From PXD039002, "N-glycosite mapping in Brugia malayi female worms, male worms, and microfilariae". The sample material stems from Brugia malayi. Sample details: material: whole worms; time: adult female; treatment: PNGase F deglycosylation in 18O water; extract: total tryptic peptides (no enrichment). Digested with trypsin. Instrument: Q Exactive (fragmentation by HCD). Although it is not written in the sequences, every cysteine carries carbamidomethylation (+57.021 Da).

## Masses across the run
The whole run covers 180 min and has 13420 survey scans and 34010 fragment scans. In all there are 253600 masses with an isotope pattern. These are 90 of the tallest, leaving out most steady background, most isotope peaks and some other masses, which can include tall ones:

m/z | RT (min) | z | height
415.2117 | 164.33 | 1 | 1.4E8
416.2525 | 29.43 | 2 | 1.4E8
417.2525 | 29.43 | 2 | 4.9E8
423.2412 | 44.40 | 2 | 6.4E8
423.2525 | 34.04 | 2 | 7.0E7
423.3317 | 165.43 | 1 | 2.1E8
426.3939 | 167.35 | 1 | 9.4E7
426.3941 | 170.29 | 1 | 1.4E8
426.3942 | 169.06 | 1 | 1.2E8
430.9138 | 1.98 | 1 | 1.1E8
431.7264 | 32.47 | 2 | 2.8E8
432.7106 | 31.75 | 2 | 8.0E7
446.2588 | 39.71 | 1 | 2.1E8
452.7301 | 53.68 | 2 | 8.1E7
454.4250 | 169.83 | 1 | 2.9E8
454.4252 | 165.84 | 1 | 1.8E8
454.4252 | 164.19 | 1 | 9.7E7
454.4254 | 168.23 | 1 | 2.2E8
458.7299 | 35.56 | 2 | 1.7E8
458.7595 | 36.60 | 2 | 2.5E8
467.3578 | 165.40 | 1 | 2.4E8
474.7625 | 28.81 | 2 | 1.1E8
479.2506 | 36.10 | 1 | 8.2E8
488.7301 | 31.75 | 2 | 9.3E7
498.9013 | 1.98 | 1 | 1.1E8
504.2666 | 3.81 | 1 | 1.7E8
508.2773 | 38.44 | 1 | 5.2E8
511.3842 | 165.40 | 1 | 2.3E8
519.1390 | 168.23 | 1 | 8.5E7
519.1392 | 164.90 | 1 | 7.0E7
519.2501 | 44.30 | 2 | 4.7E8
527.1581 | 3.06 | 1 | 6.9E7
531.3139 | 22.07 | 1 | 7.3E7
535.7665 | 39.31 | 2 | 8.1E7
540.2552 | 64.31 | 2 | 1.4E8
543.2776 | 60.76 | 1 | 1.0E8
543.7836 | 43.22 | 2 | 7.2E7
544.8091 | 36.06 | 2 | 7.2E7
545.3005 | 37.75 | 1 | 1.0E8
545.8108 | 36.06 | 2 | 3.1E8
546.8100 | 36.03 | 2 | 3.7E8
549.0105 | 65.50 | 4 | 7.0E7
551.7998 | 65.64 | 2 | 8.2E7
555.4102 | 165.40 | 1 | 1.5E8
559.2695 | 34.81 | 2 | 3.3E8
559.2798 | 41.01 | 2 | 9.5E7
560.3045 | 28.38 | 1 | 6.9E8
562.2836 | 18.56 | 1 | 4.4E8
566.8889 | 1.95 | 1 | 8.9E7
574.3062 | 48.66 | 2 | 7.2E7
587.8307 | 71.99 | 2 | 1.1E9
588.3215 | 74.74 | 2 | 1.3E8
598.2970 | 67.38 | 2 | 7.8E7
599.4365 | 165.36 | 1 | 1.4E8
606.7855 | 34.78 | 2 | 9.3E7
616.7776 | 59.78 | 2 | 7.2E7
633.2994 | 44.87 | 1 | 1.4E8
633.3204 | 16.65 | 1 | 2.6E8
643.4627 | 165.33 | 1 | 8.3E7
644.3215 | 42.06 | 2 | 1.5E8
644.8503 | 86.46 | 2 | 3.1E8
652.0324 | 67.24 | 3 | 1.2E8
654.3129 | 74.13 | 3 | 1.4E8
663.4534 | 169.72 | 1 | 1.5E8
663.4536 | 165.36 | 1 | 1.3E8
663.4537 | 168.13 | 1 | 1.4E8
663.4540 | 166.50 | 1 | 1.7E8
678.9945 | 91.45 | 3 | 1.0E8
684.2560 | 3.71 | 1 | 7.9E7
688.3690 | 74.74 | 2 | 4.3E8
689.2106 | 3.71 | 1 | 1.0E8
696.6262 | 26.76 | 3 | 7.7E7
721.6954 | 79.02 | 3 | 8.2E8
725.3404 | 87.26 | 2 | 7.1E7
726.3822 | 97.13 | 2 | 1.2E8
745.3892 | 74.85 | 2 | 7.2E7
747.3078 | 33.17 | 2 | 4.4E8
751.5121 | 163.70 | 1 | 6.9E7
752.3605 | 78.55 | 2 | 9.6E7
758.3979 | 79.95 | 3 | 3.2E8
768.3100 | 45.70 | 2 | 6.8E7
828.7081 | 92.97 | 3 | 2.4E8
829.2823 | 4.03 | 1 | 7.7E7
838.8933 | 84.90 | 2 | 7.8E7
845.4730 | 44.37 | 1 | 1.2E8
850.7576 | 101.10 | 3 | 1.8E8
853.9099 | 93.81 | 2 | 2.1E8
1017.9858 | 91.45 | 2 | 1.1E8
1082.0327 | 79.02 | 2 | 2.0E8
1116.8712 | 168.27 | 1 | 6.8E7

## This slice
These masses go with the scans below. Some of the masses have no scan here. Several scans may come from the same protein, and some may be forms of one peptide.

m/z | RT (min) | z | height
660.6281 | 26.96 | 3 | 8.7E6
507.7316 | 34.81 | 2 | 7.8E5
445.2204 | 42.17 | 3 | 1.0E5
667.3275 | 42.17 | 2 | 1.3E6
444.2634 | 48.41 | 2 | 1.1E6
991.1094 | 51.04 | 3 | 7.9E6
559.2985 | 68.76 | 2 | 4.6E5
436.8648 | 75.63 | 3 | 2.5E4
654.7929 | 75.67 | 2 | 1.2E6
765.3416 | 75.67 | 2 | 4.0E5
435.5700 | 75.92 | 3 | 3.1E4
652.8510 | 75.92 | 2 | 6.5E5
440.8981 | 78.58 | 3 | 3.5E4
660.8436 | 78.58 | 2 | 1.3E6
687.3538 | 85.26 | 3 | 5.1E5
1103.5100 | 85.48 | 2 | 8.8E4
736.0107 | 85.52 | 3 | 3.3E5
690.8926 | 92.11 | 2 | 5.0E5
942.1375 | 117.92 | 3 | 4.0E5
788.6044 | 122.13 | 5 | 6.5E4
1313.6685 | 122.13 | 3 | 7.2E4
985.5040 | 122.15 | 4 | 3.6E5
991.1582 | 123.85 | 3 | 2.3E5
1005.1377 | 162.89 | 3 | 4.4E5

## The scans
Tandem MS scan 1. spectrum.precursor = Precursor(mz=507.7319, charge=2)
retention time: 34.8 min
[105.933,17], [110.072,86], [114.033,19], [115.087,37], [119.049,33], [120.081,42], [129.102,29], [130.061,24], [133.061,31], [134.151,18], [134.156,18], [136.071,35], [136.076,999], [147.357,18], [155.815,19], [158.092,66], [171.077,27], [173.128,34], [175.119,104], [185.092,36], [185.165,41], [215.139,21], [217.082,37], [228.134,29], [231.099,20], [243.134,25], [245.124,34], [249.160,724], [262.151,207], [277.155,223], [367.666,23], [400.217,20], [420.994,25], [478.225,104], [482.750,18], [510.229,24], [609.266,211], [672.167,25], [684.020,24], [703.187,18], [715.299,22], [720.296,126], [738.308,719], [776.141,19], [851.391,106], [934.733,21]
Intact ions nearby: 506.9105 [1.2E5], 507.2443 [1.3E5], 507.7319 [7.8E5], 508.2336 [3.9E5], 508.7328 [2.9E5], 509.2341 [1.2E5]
Rank 1: YIEMSESR
Posterior probability: 99%
From: Ribokinase (Bm18203, A0A5S6PFE9)
Peak labels:
- Y immonium, 136.076
- a2, 249.160
- y6, 738.308
- b2, 277.155
- y5, 609.266
- y2, 262.151
- y6-18, 720.296
- y7, 851.391
- y4, 478.225
- y1, 175.119
- y1-17, 158.092
- int. SE, 217.082
- y2-17, 245.124
- int. IE, 243.134
- int. IE-28, 215.139

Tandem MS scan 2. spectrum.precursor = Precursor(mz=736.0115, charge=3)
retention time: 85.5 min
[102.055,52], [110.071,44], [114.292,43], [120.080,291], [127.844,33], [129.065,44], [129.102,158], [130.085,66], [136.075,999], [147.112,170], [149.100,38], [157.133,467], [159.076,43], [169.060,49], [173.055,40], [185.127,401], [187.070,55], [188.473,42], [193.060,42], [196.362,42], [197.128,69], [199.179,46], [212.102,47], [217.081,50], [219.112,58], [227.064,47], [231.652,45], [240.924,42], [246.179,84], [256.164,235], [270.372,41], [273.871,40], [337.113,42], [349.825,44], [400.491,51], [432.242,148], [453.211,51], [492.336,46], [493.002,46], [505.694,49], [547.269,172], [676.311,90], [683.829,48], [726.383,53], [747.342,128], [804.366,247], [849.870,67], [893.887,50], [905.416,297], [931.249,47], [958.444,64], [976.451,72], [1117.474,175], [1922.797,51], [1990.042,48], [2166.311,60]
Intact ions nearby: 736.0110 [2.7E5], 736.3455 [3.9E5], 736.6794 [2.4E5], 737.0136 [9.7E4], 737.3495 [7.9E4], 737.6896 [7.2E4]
Rank 1: AIAFSEN[+0.9840]GYYLATGAEDGEVK
Posterior probability: 90%
From: Pre-mRNA-processing factor 19 (bma-prp-19, A0A0K0IYL2)
Peak labels:
- Y immonium, 136.075
- a2, 157.133
- b2, 185.127
- y9, 905.416
- F immonium, 120.080
- y8, 804.366
- b3, 256.164
- b10, 1117.474
- y5, 547.269
- y1, 147.112
- y1-18, 129.102
- y4, 432.242
- y7, 747.342
- y6, 676.311
- y2, 246.179
- y10, 976.451
- y16-18^2, 849.870
- y1-17, 130.085
- y10-18, 958.444
- int. AF, 219.112
- int. GE, 187.070
- E immonium, 102.055
- y9^2, 453.211
- y17-17^2, 893.887
- int. SE, 217.081
- int. GE-18, 169.060
- int. GA, 129.065
- int. TG, 159.076
- int. N[+0.9840]G, 173.055

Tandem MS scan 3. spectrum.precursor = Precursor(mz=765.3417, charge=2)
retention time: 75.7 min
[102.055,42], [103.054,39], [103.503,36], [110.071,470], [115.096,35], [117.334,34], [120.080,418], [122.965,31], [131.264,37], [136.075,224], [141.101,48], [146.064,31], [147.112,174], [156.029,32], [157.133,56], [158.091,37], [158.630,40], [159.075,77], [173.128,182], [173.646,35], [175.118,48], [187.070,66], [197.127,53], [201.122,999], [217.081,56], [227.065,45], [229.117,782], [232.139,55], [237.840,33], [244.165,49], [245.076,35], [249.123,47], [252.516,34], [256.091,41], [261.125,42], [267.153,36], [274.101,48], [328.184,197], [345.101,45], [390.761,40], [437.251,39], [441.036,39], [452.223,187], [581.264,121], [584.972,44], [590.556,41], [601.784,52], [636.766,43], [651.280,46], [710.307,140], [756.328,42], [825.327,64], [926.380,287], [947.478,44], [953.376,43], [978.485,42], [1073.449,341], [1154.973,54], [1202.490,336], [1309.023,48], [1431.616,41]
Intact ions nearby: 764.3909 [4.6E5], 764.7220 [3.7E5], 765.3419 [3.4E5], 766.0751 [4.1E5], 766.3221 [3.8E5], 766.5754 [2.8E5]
Rank 1: DLVEFTDEEGYGR
Posterior probability: 99%
From: Bm13962 (bma-prp-9, A0A0H5S6U1)
Peak labels:
- a2, 201.122
- b2, 229.117
- F immonium, 120.080
- y9, 1073.449
- y10, 1202.490
- y8, 926.380
- Y immonium, 136.075
- b3, 328.184
- y4, 452.223
- y6, 710.307
- y5, 581.264
- int. EG-28, 159.075
- int. EG, 187.070
- y7, 825.327
- int. TD, 217.081
- y2, 232.139
- y1, 175.118
- int. FT, 249.123
- y11^2, 651.280
- int. DE-18, 227.065
- prec-18^2, 756.328
- E immonium, 102.055
- y1-17, 158.091
- int. DE, 245.076

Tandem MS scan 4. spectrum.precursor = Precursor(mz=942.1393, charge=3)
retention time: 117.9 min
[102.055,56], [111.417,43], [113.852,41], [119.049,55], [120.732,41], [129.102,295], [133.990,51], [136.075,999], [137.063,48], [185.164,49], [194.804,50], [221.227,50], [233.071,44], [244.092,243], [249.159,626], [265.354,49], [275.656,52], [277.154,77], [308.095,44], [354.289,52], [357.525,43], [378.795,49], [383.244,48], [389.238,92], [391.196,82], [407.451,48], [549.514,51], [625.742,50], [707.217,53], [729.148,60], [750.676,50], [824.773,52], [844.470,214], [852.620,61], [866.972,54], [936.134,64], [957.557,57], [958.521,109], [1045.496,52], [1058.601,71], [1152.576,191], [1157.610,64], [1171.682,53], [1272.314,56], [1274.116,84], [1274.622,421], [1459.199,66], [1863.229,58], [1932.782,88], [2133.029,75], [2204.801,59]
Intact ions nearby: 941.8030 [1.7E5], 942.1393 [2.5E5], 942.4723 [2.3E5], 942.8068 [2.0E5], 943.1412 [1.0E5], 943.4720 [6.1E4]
Rank 1: YINEN[+0.9840]GTDPFKNEELTIDQLVEIK picked at isotope +1
Posterior probability: 90%
From: Pre-mRNA-processing factor 19 (bma-prp-19, A0A0K0IYL2)
Peak labels:
- Y immonium, 136.075
- a2, 249.159
- y22^2 isotope, 1274.622
- y1-18, 129.102
- int. NE, 244.092
- y7, 844.470
- y20^2, 1152.576
- y16^2, 958.521
- y3, 389.238
- y22^2, 1274.116
- b3, 391.196
- b2, 277.154
- y9, 1058.601
- prec-17^3, 936.134
- y8, 957.557
- E immonium, 102.055
- y10, 1171.682

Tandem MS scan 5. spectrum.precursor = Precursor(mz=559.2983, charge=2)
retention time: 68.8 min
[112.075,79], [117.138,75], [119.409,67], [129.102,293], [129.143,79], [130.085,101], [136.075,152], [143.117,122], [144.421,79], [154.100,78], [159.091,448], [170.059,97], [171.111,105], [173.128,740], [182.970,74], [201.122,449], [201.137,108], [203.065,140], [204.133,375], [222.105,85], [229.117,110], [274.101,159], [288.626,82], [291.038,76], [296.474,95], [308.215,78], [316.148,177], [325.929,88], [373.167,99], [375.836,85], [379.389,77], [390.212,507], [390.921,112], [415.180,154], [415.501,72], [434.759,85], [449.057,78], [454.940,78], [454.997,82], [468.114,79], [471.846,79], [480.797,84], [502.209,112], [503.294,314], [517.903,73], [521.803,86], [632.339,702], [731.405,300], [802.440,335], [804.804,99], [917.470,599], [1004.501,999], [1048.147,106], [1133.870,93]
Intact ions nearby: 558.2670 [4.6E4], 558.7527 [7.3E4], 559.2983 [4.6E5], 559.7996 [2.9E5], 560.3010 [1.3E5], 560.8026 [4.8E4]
Rank 1: ISDAVELWGK
Posterior probability: 99%
From: Bm13962 (bma-prp-9, A0A0H5S6U1)
Peak labels:
- y9, 1004.501
- a2, 173.128
- y5, 632.339
- y8, 917.470
- y3, 390.212
- b2, 201.122
- W immonium, 159.091
- y2, 204.133
- y7, 802.440
- y4, 503.294
- y6, 731.405
- y1-18, 129.102
- b3, 316.148
- int. SDA, 274.101
- int. DAVE, 415.180
- int. SD, 203.065
- int. AV-28, 143.117
- int. VE, 229.117
- int. AV, 171.111
- y1-17, 130.085
- int. SDAV, 373.167

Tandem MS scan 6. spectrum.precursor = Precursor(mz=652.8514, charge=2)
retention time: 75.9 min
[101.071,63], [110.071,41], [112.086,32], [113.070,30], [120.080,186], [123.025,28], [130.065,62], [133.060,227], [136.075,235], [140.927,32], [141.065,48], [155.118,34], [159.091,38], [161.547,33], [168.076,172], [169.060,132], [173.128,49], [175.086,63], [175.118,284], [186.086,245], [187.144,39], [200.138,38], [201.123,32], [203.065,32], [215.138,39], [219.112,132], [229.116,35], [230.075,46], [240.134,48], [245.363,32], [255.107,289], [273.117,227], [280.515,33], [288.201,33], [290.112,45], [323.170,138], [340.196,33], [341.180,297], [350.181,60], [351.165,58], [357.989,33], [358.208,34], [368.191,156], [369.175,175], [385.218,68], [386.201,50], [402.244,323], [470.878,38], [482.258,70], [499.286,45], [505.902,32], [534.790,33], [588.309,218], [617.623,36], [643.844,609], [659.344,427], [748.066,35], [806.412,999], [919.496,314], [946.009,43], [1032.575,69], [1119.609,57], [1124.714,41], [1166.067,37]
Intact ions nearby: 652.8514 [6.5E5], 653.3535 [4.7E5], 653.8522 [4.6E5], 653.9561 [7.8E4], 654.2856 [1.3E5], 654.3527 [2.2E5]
Rank 1: QGSLIFAADNLR
Posterior probability: 99%
From: Bm8924 (Bm8924, A0A7I4NNF9)
Peak labels:
- y7, 806.412
- prec-18^2, 643.844
- y6, 659.344
- y3, 402.244
- y8, 919.496
- b3-18, 255.107
- y1, 175.118
- b2, 186.086
- b3, 273.117
- y5, 588.309
- F immonium, 120.080
- b4-17, 369.175
- b2-18, 168.076
- b4-18, 368.191
- int. FA, 219.112
- b2-17, 169.060
- b5-17, 482.258
- y9, 1032.575
- y3-17, 385.218
- a1, 101.071
- y10, 1119.609
- b4, 386.201
- int. SL-28, 173.128
- int. DN, 230.075
- b5, 499.286
- a4, 358.208
- y2, 288.201
- int. SL, 201.123
- R-17 immonium, 112.086

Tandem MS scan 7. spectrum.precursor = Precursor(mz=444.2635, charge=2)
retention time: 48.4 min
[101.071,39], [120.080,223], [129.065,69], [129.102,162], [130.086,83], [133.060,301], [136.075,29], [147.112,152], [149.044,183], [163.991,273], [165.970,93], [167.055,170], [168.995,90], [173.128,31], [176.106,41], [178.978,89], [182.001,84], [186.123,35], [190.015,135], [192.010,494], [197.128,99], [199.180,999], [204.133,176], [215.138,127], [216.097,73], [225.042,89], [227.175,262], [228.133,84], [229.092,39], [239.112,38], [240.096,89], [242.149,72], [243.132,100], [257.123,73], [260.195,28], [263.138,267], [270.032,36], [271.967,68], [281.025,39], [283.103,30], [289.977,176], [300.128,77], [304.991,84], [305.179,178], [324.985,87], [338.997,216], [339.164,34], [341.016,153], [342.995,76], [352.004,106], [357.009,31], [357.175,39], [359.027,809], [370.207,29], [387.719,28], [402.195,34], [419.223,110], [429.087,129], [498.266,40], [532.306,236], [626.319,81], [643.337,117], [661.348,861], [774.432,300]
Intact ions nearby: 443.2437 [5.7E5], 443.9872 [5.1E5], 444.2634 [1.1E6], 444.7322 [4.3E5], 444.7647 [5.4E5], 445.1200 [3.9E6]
Rank 1: LLELNTGK
Posterior probability: 99%
From: proteasome endopeptidase complex (bma-pbs-2, A0A0J9XUD6)
Peak labels:
- a2, 199.180
- y6, 661.348
- y7, 774.432
- b2, 227.175
- y5, 532.306
- y3, 305.179
- y2, 204.133
- y1-18, 129.102
- y1, 147.112
- y6-18, 643.337
- y4, 419.223
- y1-17, 130.086
- int. ELN, 357.175
- y2-18, 186.123
- int. ELN-18, 339.164
- y4-17, 402.195
- y7^2, 387.719

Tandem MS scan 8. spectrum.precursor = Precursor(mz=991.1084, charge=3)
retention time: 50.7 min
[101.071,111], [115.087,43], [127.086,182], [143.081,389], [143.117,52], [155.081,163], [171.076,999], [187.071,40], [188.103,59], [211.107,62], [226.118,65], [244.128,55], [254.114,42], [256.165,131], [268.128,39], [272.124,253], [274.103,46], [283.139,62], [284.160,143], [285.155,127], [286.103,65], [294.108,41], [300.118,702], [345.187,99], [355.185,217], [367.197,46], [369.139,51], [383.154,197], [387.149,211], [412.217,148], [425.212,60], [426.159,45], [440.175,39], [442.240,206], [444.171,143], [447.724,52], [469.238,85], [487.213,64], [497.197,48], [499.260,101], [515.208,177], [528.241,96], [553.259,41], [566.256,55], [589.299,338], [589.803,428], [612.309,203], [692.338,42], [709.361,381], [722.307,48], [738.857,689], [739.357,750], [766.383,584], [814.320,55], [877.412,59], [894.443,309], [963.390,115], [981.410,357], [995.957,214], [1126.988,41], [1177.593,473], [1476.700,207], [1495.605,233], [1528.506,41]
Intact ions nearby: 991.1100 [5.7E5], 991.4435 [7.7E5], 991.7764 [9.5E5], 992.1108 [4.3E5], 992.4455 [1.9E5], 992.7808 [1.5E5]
Rank 1: GPQGPP[+15.9949]GDAGMP[+15.9949]GTDGAP[+15.9949]GEP[+15.9949]GIQGPP[+15.9949]GPP[+15.9949]GR
Posterior probability: 35%
Could also be: something else (65%)
From: Bm7894 (bma-col-137, A0A0K0JU33), if the peptide is right
Peak labels:
- int. P[+15.9949]G, 171.076
- y15^2 isotope, 739.357
- int. P[+15.9949]GE, 300.118
- y15^2, 738.857
- y8, 766.383
- y12, 1177.593
- y12^2 isotope, 589.803
- int. P[+15.9949]G-28, 143.081
- y7, 709.361
- b11, 981.410
- y12^2, 589.299
- y9, 894.443
- int. P[+15.9949]GT, 272.124
- b17, 1495.605
- y7^2, 355.185
- y21^2, 995.957
- int. P[+15.9949]GTD, 387.149
- y15, 1476.700
- y4, 442.240
- y6, 612.309
- int. PP[+15.9949]GD, 383.154
- a2, 127.086
- int. P[+15.9949]GTDGA, 515.208
- b2, 155.081
- int. P[+15.9949]GIQ, 412.217
- int. P[+15.9949]GI, 284.160
- int. P[+15.9949]GTDG, 444.171
- b11-18, 963.390
- Q immonium, 101.071
- y5, 499.260
- y3, 345.187
- int. P[+15.9949]GIQG, 469.238
- int. P[+15.9949]GD, 286.103
- int. PQ, 226.118
- int. PP[+15.9949], 211.107
- b3, 283.139
- y4-17, 425.212
- y9-17, 877.412
- y9^2, 447.724
- b8, 722.307
- int. GTD, 274.103
- y7-17, 692.338
- int. P[+15.9949]GT-18, 254.114
- int. DA, 187.071
- int. GPP[+15.9949], 268.128

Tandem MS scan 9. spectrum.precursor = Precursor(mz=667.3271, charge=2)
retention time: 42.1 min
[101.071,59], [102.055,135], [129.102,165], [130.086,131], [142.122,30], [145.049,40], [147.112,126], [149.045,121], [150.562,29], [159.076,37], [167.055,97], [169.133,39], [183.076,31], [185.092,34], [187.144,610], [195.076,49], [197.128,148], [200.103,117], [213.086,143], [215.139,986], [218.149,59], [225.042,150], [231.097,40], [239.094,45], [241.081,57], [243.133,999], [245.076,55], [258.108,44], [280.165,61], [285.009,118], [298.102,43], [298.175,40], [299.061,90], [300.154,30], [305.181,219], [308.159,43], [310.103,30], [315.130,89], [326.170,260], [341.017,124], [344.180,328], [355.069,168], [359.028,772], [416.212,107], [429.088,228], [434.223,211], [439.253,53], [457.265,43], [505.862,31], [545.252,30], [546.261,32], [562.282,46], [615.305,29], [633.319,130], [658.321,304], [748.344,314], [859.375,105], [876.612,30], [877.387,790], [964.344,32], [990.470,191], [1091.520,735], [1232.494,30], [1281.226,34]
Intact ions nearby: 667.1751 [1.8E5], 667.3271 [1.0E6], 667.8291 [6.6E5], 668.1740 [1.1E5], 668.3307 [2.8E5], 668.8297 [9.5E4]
Rank 1: IETIEDAQESAK
Posterior probability: 99%
From: Ribokinase (Bm18203, A0A5S6PFE9)
Peak labels:
- b2, 243.133
- a2, 215.139
- y8, 877.387
- y10, 1091.520
- b3, 344.180
- y7, 748.344
- prec-18^2, 658.321
- b3-18, 326.170
- y3, 305.181
- y4, 434.223
- y9, 990.470
- y1-18, 129.102
- int. ET-18, 213.086
- E immonium, 102.055
- y1-17, 130.086
- y6, 633.319
- y1, 147.112
- int. AQ, 200.103
- y4-18, 416.212
- y8-18, 859.375
- int. DAQ, 315.130
- y2, 218.149
- Q immonium, 101.071
- int. ED, 245.076
- b4-18, 439.253
- y5, 562.282
- int. QE, 258.108
- b4, 457.265
- y6-18^2, 308.159
- int. ET, 231.097
- int. SA, 159.076
- y10^2, 546.261
- y5-17, 545.252
- y6-18, 615.305

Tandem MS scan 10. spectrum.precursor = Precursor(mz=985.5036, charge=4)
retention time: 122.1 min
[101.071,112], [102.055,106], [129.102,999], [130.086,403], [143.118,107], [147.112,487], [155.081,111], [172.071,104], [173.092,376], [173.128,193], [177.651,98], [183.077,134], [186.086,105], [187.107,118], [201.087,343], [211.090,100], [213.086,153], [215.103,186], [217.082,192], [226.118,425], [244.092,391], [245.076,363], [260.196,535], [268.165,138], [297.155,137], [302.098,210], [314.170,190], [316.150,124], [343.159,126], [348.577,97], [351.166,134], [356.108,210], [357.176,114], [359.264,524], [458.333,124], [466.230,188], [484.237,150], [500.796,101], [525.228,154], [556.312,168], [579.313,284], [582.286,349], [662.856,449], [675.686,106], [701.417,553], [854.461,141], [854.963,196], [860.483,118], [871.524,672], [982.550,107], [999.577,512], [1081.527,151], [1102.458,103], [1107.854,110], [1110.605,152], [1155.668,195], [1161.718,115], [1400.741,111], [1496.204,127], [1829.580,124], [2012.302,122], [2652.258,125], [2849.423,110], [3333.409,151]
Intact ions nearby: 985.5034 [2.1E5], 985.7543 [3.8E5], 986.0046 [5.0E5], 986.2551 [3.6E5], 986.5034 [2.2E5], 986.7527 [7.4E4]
Rank 1: EALSTLKPQAAVDVGNIQDEMETVDEGVQGINEVVLK
Posterior probability: 90%
From: Pre-mRNA-processing factor 19 (bma-prp-19, A0A0K0IYL2)
Peak labels:
- y1-18, 129.102
- y8, 871.524
- y6, 701.417
- y2, 260.196
- y3, 359.264
- y9, 999.577
- y1, 147.112
- b13^2, 662.856
- int. PQ, 226.118
- y1-17, 130.086
- int. QD, 244.092
- a2, 173.092
- int. DE, 245.076
- int. PQAAVD, 582.286
- b2, 201.087
- int. DEG, 302.098
- b17^2 isotope, 854.963
- y11, 1155.668
- int. DE-28, 217.082
- b3, 314.170
- int. VD, 215.103
- b11, 1110.605
- b5-18, 484.237
- b17^2, 854.461
- int. PQA, 297.155
- b2-18, 183.077
- int. NEV, 343.159
- int. TVD, 316.150
- y4, 458.333
- int. VD-28, 187.107
- int. IQD, 357.176
- Q immonium, 101.071
- y9-17, 982.550
- a1, 102.055
- int. QG, 186.086
- int. GN, 172.071

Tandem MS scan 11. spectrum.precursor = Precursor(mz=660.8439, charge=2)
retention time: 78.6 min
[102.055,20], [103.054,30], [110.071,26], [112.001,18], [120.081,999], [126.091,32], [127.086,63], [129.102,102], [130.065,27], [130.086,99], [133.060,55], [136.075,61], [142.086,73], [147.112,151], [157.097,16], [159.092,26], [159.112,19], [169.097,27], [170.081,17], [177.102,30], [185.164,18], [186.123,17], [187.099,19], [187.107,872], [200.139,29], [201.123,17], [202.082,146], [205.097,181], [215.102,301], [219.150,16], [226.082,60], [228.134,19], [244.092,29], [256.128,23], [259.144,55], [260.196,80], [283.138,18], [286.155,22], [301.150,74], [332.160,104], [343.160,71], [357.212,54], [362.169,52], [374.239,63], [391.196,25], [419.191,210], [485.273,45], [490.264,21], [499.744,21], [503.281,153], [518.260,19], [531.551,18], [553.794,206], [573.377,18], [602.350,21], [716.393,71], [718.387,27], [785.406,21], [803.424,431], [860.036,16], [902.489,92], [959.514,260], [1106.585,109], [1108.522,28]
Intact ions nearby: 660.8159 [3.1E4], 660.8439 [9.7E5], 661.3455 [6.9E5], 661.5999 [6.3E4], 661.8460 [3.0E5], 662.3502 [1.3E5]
Rank 1: DVFGVSNVENLK
Posterior probability: 99%
From: Ribokinase (Bm18203, A0A5S6PFE9)
Peak labels:
- F immonium, 120.081
- a2, 187.107
- y7, 803.424
- b2, 215.102
- y9, 959.514
- b4, 419.191
- y10^2, 553.794
- int. FG, 205.097
- y4, 503.281
- y1, 147.112
- int. SN, 202.082
- y10, 1106.585
- y1-18, 129.102
- y1-17, 130.086
- y8, 902.489
- y2, 260.196
- int. VSN, 301.150
- int. NVE, 343.160
- y6, 716.393
- y3, 374.239
- int. EN-18, 226.082
- y3-17, 357.212
- b3, 362.169
- y4-18, 485.273
- int. FG-28, 177.102
- int. EN, 244.092
- int. NL-28, 200.139
- a4, 391.196
- a5, 490.264
- y7-18, 785.406
- y5, 602.350
- E immonium, 102.055
- int. NL, 228.134
- b5, 518.260
- int. VSN-18, 283.138
- int. GV, 157.097

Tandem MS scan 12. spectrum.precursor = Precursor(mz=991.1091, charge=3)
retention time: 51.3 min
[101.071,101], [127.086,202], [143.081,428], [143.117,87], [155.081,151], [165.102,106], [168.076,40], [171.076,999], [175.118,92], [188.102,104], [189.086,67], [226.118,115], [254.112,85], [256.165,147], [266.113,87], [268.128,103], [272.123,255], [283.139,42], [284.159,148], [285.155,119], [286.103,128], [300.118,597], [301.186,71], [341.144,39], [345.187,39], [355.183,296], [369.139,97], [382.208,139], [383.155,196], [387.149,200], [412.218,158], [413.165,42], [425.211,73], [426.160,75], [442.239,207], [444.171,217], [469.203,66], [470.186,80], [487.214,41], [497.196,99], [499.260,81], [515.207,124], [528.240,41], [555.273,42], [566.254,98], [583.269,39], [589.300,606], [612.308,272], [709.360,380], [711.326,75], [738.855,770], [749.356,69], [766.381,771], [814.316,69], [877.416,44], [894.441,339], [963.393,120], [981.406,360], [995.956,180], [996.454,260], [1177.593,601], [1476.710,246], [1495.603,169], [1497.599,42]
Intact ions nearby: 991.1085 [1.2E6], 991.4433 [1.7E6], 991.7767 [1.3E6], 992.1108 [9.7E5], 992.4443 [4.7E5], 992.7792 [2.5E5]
Rank 1: GPQGP[+15.9949]PGDAGMP[+15.9949]GTDGAP[+15.9949]GEP[+15.9949]GIQGPP[+15.9949]GPP[+15.9949]GR
Posterior probability: 25%
Could also be: GPQGPP[+15.9949]GDAGMP[+15.9949]GTDGAP[+15.9949]GEP[+15.9949]GIQGPP[+15.9949]GP[+15.9949]PGR (10%); something else (65%)
Too few site-determining ions to place the modification firmly.
From: Bm7894 (bma-col-137, A0A0K0JU33), if the peptide is right
Peak labels for the leading candidate:
- int. GP[+15.9949], 171.076
- y8, 766.381
- y15^2, 738.855
- y12^2, 589.300
- y12, 1177.593
- int. P[+15.9949]GE, 300.118
- int. GP[+15.9949]-28, 143.081
- y7, 709.360
- b11, 981.406
- y9, 894.441
- y7^2, 355.183
- y6, 612.308
- y21^2 isotope, 996.454
- int. P[+15.9949]GT, 272.123
- y15, 1476.710
- int. P[+15.9949]GTDG, 444.171
- y4, 442.239
- a2, 127.086
- int. P[+15.9949]GTD, 387.149
- int. P[+15.9949]PGD, 383.155
- y21^2, 995.956
- b17, 1495.603
- int. P[+15.9949]GIQ, 412.218
- b2, 155.081
- int. P[+15.9949]GI, 284.159
- int. P[+15.9949]GTDGA, 515.207
- b11-18, 963.393
- int. PQ, 226.118
- int. GP[+15.9949]P, 268.128
- Q immonium, 101.071
- y1, 175.118
- b3-17, 266.113
- int. P[+15.9949]GT-18, 254.112
- y5, 499.260
- int. P[+15.9949]GEP[+15.9949]G, 470.186
- y4-17, 425.211
- y8-17, 749.356
- y9-17, 877.416
- b3, 283.139
- int. P[+15.9949]GEP[+15.9949], 413.165
- int. PGDA, 341.144
- y3, 345.187
- int. P[+15.9949]GEP[+15.9949]GI, 583.269

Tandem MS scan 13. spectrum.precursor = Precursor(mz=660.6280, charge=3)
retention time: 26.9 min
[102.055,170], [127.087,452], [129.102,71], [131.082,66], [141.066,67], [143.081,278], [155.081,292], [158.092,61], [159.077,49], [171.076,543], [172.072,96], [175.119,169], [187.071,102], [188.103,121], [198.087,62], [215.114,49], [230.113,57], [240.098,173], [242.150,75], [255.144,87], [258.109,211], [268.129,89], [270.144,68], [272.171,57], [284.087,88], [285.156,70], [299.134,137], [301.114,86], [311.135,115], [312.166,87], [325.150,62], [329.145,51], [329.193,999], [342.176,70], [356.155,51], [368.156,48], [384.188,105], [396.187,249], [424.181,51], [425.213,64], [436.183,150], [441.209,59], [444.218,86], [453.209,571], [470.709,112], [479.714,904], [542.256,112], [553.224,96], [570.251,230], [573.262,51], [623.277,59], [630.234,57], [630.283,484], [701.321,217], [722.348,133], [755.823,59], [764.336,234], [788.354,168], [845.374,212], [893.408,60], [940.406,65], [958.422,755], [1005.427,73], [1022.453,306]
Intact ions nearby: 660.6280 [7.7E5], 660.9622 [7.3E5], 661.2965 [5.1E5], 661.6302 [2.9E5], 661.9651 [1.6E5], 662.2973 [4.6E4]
Rank 1: GPP[+15.9949]GQP[+15.9949]GVNGEP[+15.9949]GSAGEDGPR
Posterior probability: 70%
Could also be: something else (30%)
From: Bm7894 (bma-col-137, A0A0K0JU33), if the peptide is right
Peak labels:
- y3, 329.193
- y10^2, 479.714
- y10, 958.422
- b5, 453.209
- int. P[+15.9949]G, 171.076
- y6, 630.283
- a2, 127.087
- b11, 1022.453
- b2, 155.081
- int. P[+15.9949]G-28, 143.081
- int. PP[+15.9949]GQ, 396.187
- y16^2, 764.336
- int. P[+15.9949]GVNGE, 570.251
- y7, 701.321
- y9, 845.374
- int. P[+15.9949]GS, 258.109
- int. P[+15.9949]GS-18, 240.098
- E immonium, 102.055
- y1, 175.119
- y8, 788.354
- b5-17, 436.183
- int. P[+15.9949]GQ, 299.134
- b8, 722.348
- y10-18^2, 470.709
- int. P[+15.9949]GVN, 384.188
- int. GE, 187.071
- int. NG, 172.072
- b3, 268.129
- y2-17, 255.144
- y3-17, 312.166
- y4, 444.218
- int. NGE, 301.114
- b11-17, 1005.427
- int. P[+15.9949]GV, 270.144
- int. SA-18, 141.066
- int. SA-28, 131.082
- y10-18, 940.406
- a5, 425.213
- b4, 325.150
- y1-17, 158.092
- b10, 893.408
- int. P[+15.9949]GVNG, 441.209
- b7, 623.277
- y16-17^2, 755.823
- y2, 272.171
- y5, 573.262
- int. P[+15.9949]GSA, 329.145
- int. GQP[+15.9949]G, 356.155
- int. SA, 159.077

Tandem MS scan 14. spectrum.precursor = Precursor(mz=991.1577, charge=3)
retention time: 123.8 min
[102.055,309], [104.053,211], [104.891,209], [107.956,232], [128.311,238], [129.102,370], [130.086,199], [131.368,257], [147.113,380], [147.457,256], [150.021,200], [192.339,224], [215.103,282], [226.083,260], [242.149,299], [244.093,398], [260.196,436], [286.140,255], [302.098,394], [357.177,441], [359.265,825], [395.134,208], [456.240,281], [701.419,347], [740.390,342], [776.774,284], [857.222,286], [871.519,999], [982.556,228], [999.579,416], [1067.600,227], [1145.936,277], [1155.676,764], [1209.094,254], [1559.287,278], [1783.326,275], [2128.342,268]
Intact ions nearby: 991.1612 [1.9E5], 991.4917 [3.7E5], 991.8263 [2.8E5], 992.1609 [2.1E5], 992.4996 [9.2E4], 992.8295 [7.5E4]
Relative to scan 10, this peptide measures about 967.53 Da lighter. Shared peaks include scan 10's y1, y2, y3, y6, y8, y9 and y11.
Rank 1: AAVDVGNIQDEMETVDEGVQGINEVVLK
Posterior probability: 90%
From: Pre-mRNA-processing factor 19 (bma-prp-19, A0A0K0IYL2)
Peak labels:
- y8, 871.519
- y3, 359.265
- y11, 1155.676
- b4, 357.177
- y2, 260.196
- y9, 999.579
- int. QD, 244.093
- int. DEG, 302.098
- y1, 147.113
- y1-18, 129.102
- y6, 701.419
- b8, 740.390
- E immonium, 102.055
- b3, 242.149
- int. VD, 215.103
- b5, 456.240
- int. AVD, 286.140
- y9-17, 982.556
- M immonium, 104.053
- y1-17, 130.086

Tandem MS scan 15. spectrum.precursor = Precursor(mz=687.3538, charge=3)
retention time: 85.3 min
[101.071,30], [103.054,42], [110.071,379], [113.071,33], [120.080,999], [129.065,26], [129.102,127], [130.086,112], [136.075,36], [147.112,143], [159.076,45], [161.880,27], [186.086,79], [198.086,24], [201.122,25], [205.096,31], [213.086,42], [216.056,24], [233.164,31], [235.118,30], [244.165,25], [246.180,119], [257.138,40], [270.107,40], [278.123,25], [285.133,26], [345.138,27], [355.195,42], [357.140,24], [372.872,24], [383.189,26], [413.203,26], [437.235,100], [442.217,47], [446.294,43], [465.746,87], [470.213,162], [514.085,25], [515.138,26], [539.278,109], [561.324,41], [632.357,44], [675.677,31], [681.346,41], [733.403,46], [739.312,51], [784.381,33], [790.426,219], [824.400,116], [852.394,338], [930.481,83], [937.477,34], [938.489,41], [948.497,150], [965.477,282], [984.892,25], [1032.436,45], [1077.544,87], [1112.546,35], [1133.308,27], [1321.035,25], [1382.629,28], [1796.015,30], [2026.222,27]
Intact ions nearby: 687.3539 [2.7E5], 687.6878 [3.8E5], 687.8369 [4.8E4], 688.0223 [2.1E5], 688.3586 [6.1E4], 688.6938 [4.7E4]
Rank 1: GQFHPDGLIFGTGTADSIVK
Posterior probability: 99%
From: Pre-mRNA-processing factor 19 (bma-prp-19, A0A0K0IYL2)
Peak labels:
- F immonium, 120.080
- H immonium, 110.071
- b8, 852.394
- b9, 965.477
- y8, 790.426
- b4, 470.213
- y10, 948.497
- y1, 147.112
- y1-18, 129.102
- y2, 246.180
- a8, 824.400
- y1-17, 130.086
- y11-18^2, 539.278
- y9-18^2, 437.235
- y11-18, 1077.544
- y10-18^2, 465.746
- y10-18, 930.481
- b2, 186.086
- b7, 739.312
- a4, 442.217
- y7, 733.403
- int. GT, 159.076
- y6, 632.357
- y4, 446.294
- int. PD, 213.086
- prec-18^3, 681.346
- y5, 561.324
- int. FH-28, 257.138
- int. PDG, 270.107
- b10, 1112.546
- a9, 937.477
- int. FG, 205.096
- int. HP, 235.118
- Q immonium, 101.071
- int. GTAD, 345.138
- int. PDGL, 383.189
- int. FH, 285.133
- int. SI, 201.122

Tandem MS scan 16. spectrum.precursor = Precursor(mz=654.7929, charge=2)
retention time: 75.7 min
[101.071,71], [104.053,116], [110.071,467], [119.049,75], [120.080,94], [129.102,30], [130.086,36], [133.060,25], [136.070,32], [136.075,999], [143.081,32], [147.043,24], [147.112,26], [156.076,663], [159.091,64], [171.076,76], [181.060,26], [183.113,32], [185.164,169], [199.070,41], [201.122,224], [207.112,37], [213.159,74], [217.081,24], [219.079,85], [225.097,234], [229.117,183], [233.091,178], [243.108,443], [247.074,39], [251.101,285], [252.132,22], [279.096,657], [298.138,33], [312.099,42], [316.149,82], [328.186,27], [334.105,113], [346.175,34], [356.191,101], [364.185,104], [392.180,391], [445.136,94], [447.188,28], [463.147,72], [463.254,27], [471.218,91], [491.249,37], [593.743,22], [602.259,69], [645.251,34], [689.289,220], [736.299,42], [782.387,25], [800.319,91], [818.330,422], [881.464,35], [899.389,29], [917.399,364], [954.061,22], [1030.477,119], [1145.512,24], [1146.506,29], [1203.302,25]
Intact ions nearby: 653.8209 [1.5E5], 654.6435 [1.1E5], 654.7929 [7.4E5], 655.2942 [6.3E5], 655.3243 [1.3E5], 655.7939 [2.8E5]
Rank 1: YDIVESMDISH
Posterior probability: 99%
From: proteasome endopeptidase complex (bma-pbs-2, A0A0J9XUD6)
Peak labels:
- Y immonium, 136.075
- y1, 156.076
- b2, 279.096
- H immonium, 110.071
- y2, 243.108
- y7, 818.330
- b3, 392.180
- y8, 917.399
- a2, 251.101
- y2-18, 225.097
- int. IS, 201.122
- y6, 689.289
- int. DI, 229.117
- int. IV-28, 185.164
- y9, 1030.477
- M immonium, 104.053
- int. SMD, 334.105
- a3, 364.185
- y3, 356.191
- y4, 471.218
- y7-18, 800.319
- int. SM, 219.079
- int. VES, 316.149
- int. IV, 213.159
- int. ESMD, 463.147
- y5, 602.259
- int. ES-18, 199.070
- int. MD, 247.074
- b4, 491.249
- int. VES-18, 298.138
- int. IS-18, 183.113
- y10 isotope, 1146.506
- y8-18, 899.389
- int. VESM, 447.188
- int. DIV, 328.186
- a4, 463.254
- y10, 1145.512
- int. ES, 217.081

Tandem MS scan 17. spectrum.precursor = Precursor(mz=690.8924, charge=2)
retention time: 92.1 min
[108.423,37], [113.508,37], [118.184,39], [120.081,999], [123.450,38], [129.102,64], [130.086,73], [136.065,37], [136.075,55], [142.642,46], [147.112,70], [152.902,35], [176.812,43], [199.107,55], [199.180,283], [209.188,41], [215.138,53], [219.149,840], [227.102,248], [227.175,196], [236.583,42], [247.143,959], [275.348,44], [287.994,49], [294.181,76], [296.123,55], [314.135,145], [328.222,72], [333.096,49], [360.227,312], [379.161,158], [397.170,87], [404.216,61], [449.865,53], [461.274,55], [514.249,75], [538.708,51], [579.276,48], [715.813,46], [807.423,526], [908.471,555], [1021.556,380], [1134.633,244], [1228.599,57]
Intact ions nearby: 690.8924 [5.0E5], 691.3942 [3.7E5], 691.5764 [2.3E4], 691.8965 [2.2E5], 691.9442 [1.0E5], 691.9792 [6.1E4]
Rank 1: FVIITPESTVFK
Posterior probability: 99%
From: proteasome endopeptidase complex (bma-pbs-2, A0A0J9XUD6)
Peak labels:
- F immonium, 120.081
- b2, 247.143
- a2, 219.149
- y8, 908.471
- y7, 807.423
- y9, 1021.556
- b3, 360.227
- int. II-28, 199.180
- int. PE, 227.102
- y10, 1134.633
- int. II, 227.175
- int. PES, 314.135
- y2, 294.181
- int. PESTV, 514.249
- y1-17, 130.086
- int. IIT, 328.222
- y1, 147.112
- y1-18, 129.102
- y7^2, 404.216
- int. PES-18, 296.123
- int. TP, 199.107
- int. IT, 215.138

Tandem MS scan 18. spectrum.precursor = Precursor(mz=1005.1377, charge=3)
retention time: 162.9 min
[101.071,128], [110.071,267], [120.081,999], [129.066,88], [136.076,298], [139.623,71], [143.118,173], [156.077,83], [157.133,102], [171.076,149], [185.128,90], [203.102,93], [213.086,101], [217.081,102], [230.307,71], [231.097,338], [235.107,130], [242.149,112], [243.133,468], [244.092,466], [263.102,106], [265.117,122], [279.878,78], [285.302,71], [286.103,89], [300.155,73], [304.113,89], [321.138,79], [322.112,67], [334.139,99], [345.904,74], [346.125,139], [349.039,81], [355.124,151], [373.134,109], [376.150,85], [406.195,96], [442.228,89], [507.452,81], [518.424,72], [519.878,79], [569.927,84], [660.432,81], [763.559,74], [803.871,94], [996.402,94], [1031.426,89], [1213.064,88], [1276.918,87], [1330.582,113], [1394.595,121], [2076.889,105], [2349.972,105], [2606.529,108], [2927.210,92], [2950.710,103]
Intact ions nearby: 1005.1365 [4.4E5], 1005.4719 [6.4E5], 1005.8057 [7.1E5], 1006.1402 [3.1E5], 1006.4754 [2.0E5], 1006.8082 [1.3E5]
Rank 1: not identified

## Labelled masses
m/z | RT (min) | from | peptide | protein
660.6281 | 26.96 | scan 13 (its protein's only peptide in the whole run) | GPP[+15.9949]GQP[+15.9949]GVNGEP[+15.9949]GSAGEDGPR (uncertain) | bma-col-137, if the peptide is right (rests on one peptide)
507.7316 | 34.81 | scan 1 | YIEMSESR | Ribokinase (A0A5S6PFE9)
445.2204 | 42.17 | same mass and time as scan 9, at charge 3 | IETIEDAQESAK | Ribokinase (A0A5S6PFE9)
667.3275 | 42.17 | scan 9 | IETIEDAQESAK | Ribokinase (A0A5S6PFE9)
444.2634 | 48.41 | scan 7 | LLELNTGK | bma-pbs-2
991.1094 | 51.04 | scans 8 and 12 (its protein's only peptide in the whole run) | GPQGPP[+15.9949]GDAGMP[+15.9949]GTDGAP[+15.9949]GEP[+15.9949]GIQGPP[+15.9949]GPP[+15.9949]GR (only a guess) | bma-col-137, if the peptide is right (rests on one peptide)
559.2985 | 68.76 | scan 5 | ISDAVELWGK | bma-prp-9
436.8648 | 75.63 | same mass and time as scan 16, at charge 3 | YDIVESMDISH | bma-pbs-2
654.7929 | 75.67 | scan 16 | YDIVESMDISH | bma-pbs-2
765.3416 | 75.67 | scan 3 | DLVEFTDEEGYGR | bma-prp-9
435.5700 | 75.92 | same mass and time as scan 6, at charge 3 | QGSLIFAADNLR | Bm8924 (A0A7I4NNF9)
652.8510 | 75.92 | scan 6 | QGSLIFAADNLR | Bm8924 (A0A7I4NNF9)
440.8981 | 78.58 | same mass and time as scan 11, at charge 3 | DVFGVSNVENLK | Ribokinase (A0A5S6PFE9)
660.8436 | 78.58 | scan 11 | DVFGVSNVENLK | Ribokinase (A0A5S6PFE9)
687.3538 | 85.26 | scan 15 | GQFHPDGLIFGTGTADSIVK | bma-prp-19
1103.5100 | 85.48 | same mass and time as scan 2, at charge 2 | AIAFSEN[+0.9840]GYYLATGAEDGEVK | bma-prp-19
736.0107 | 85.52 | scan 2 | AIAFSEN[+0.9840]GYYLATGAEDGEVK | bma-prp-19
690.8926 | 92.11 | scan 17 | FVIITPESTVFK | bma-pbs-2
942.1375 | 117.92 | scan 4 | YINEN[+0.9840]GTDPFKNEELTIDQLVEIK picked at isotope +1 | bma-prp-19
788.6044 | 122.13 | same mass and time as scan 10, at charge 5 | EALSTLKPQAAVDVGNIQDEMETVDEGVQGINEVVLK | bma-prp-19
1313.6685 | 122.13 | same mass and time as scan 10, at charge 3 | EALSTLKPQAAVDVGNIQDEMETVDEGVQGINEVVLK | bma-prp-19
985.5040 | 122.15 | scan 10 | EALSTLKPQAAVDVGNIQDEMETVDEGVQGINEVVLK | bma-prp-19
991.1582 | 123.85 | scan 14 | AAVDVGNIQDEMETVDEGVQGINEVVLK | bma-prp-19
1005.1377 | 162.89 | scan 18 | unlabelled | -

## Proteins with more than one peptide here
- Scans 1, 9 and 11: 3 peptides of Ribokinase (Bm18203, A0A5S6PFE9). These scans cover residues 63-74, 82-89 and 196-207 of its 307 residues.
- Scans 2, 4, 10, 14 and 15: 5 peptides of Pre-mRNA-processing factor 19 (bma-prp-19, A0A0K0IYL2). These scans cover residues 35-58, 132-168, 348-367 and 389-409 of its 500 residues.
- Scans 3 and 5: 2 peptides of Bm13962 (bma-prp-9, A0A0H5S6U1). These scans cover residues 126-138 and 450-459 of its 499 residues.
- Scans 7, 16 and 17: 3 peptides of proteasome endopeptidase complex (bma-pbs-2, A0A0J9XUD6). These scans cover residues 107-114, 217-228 and 263-273 of its 273 residues.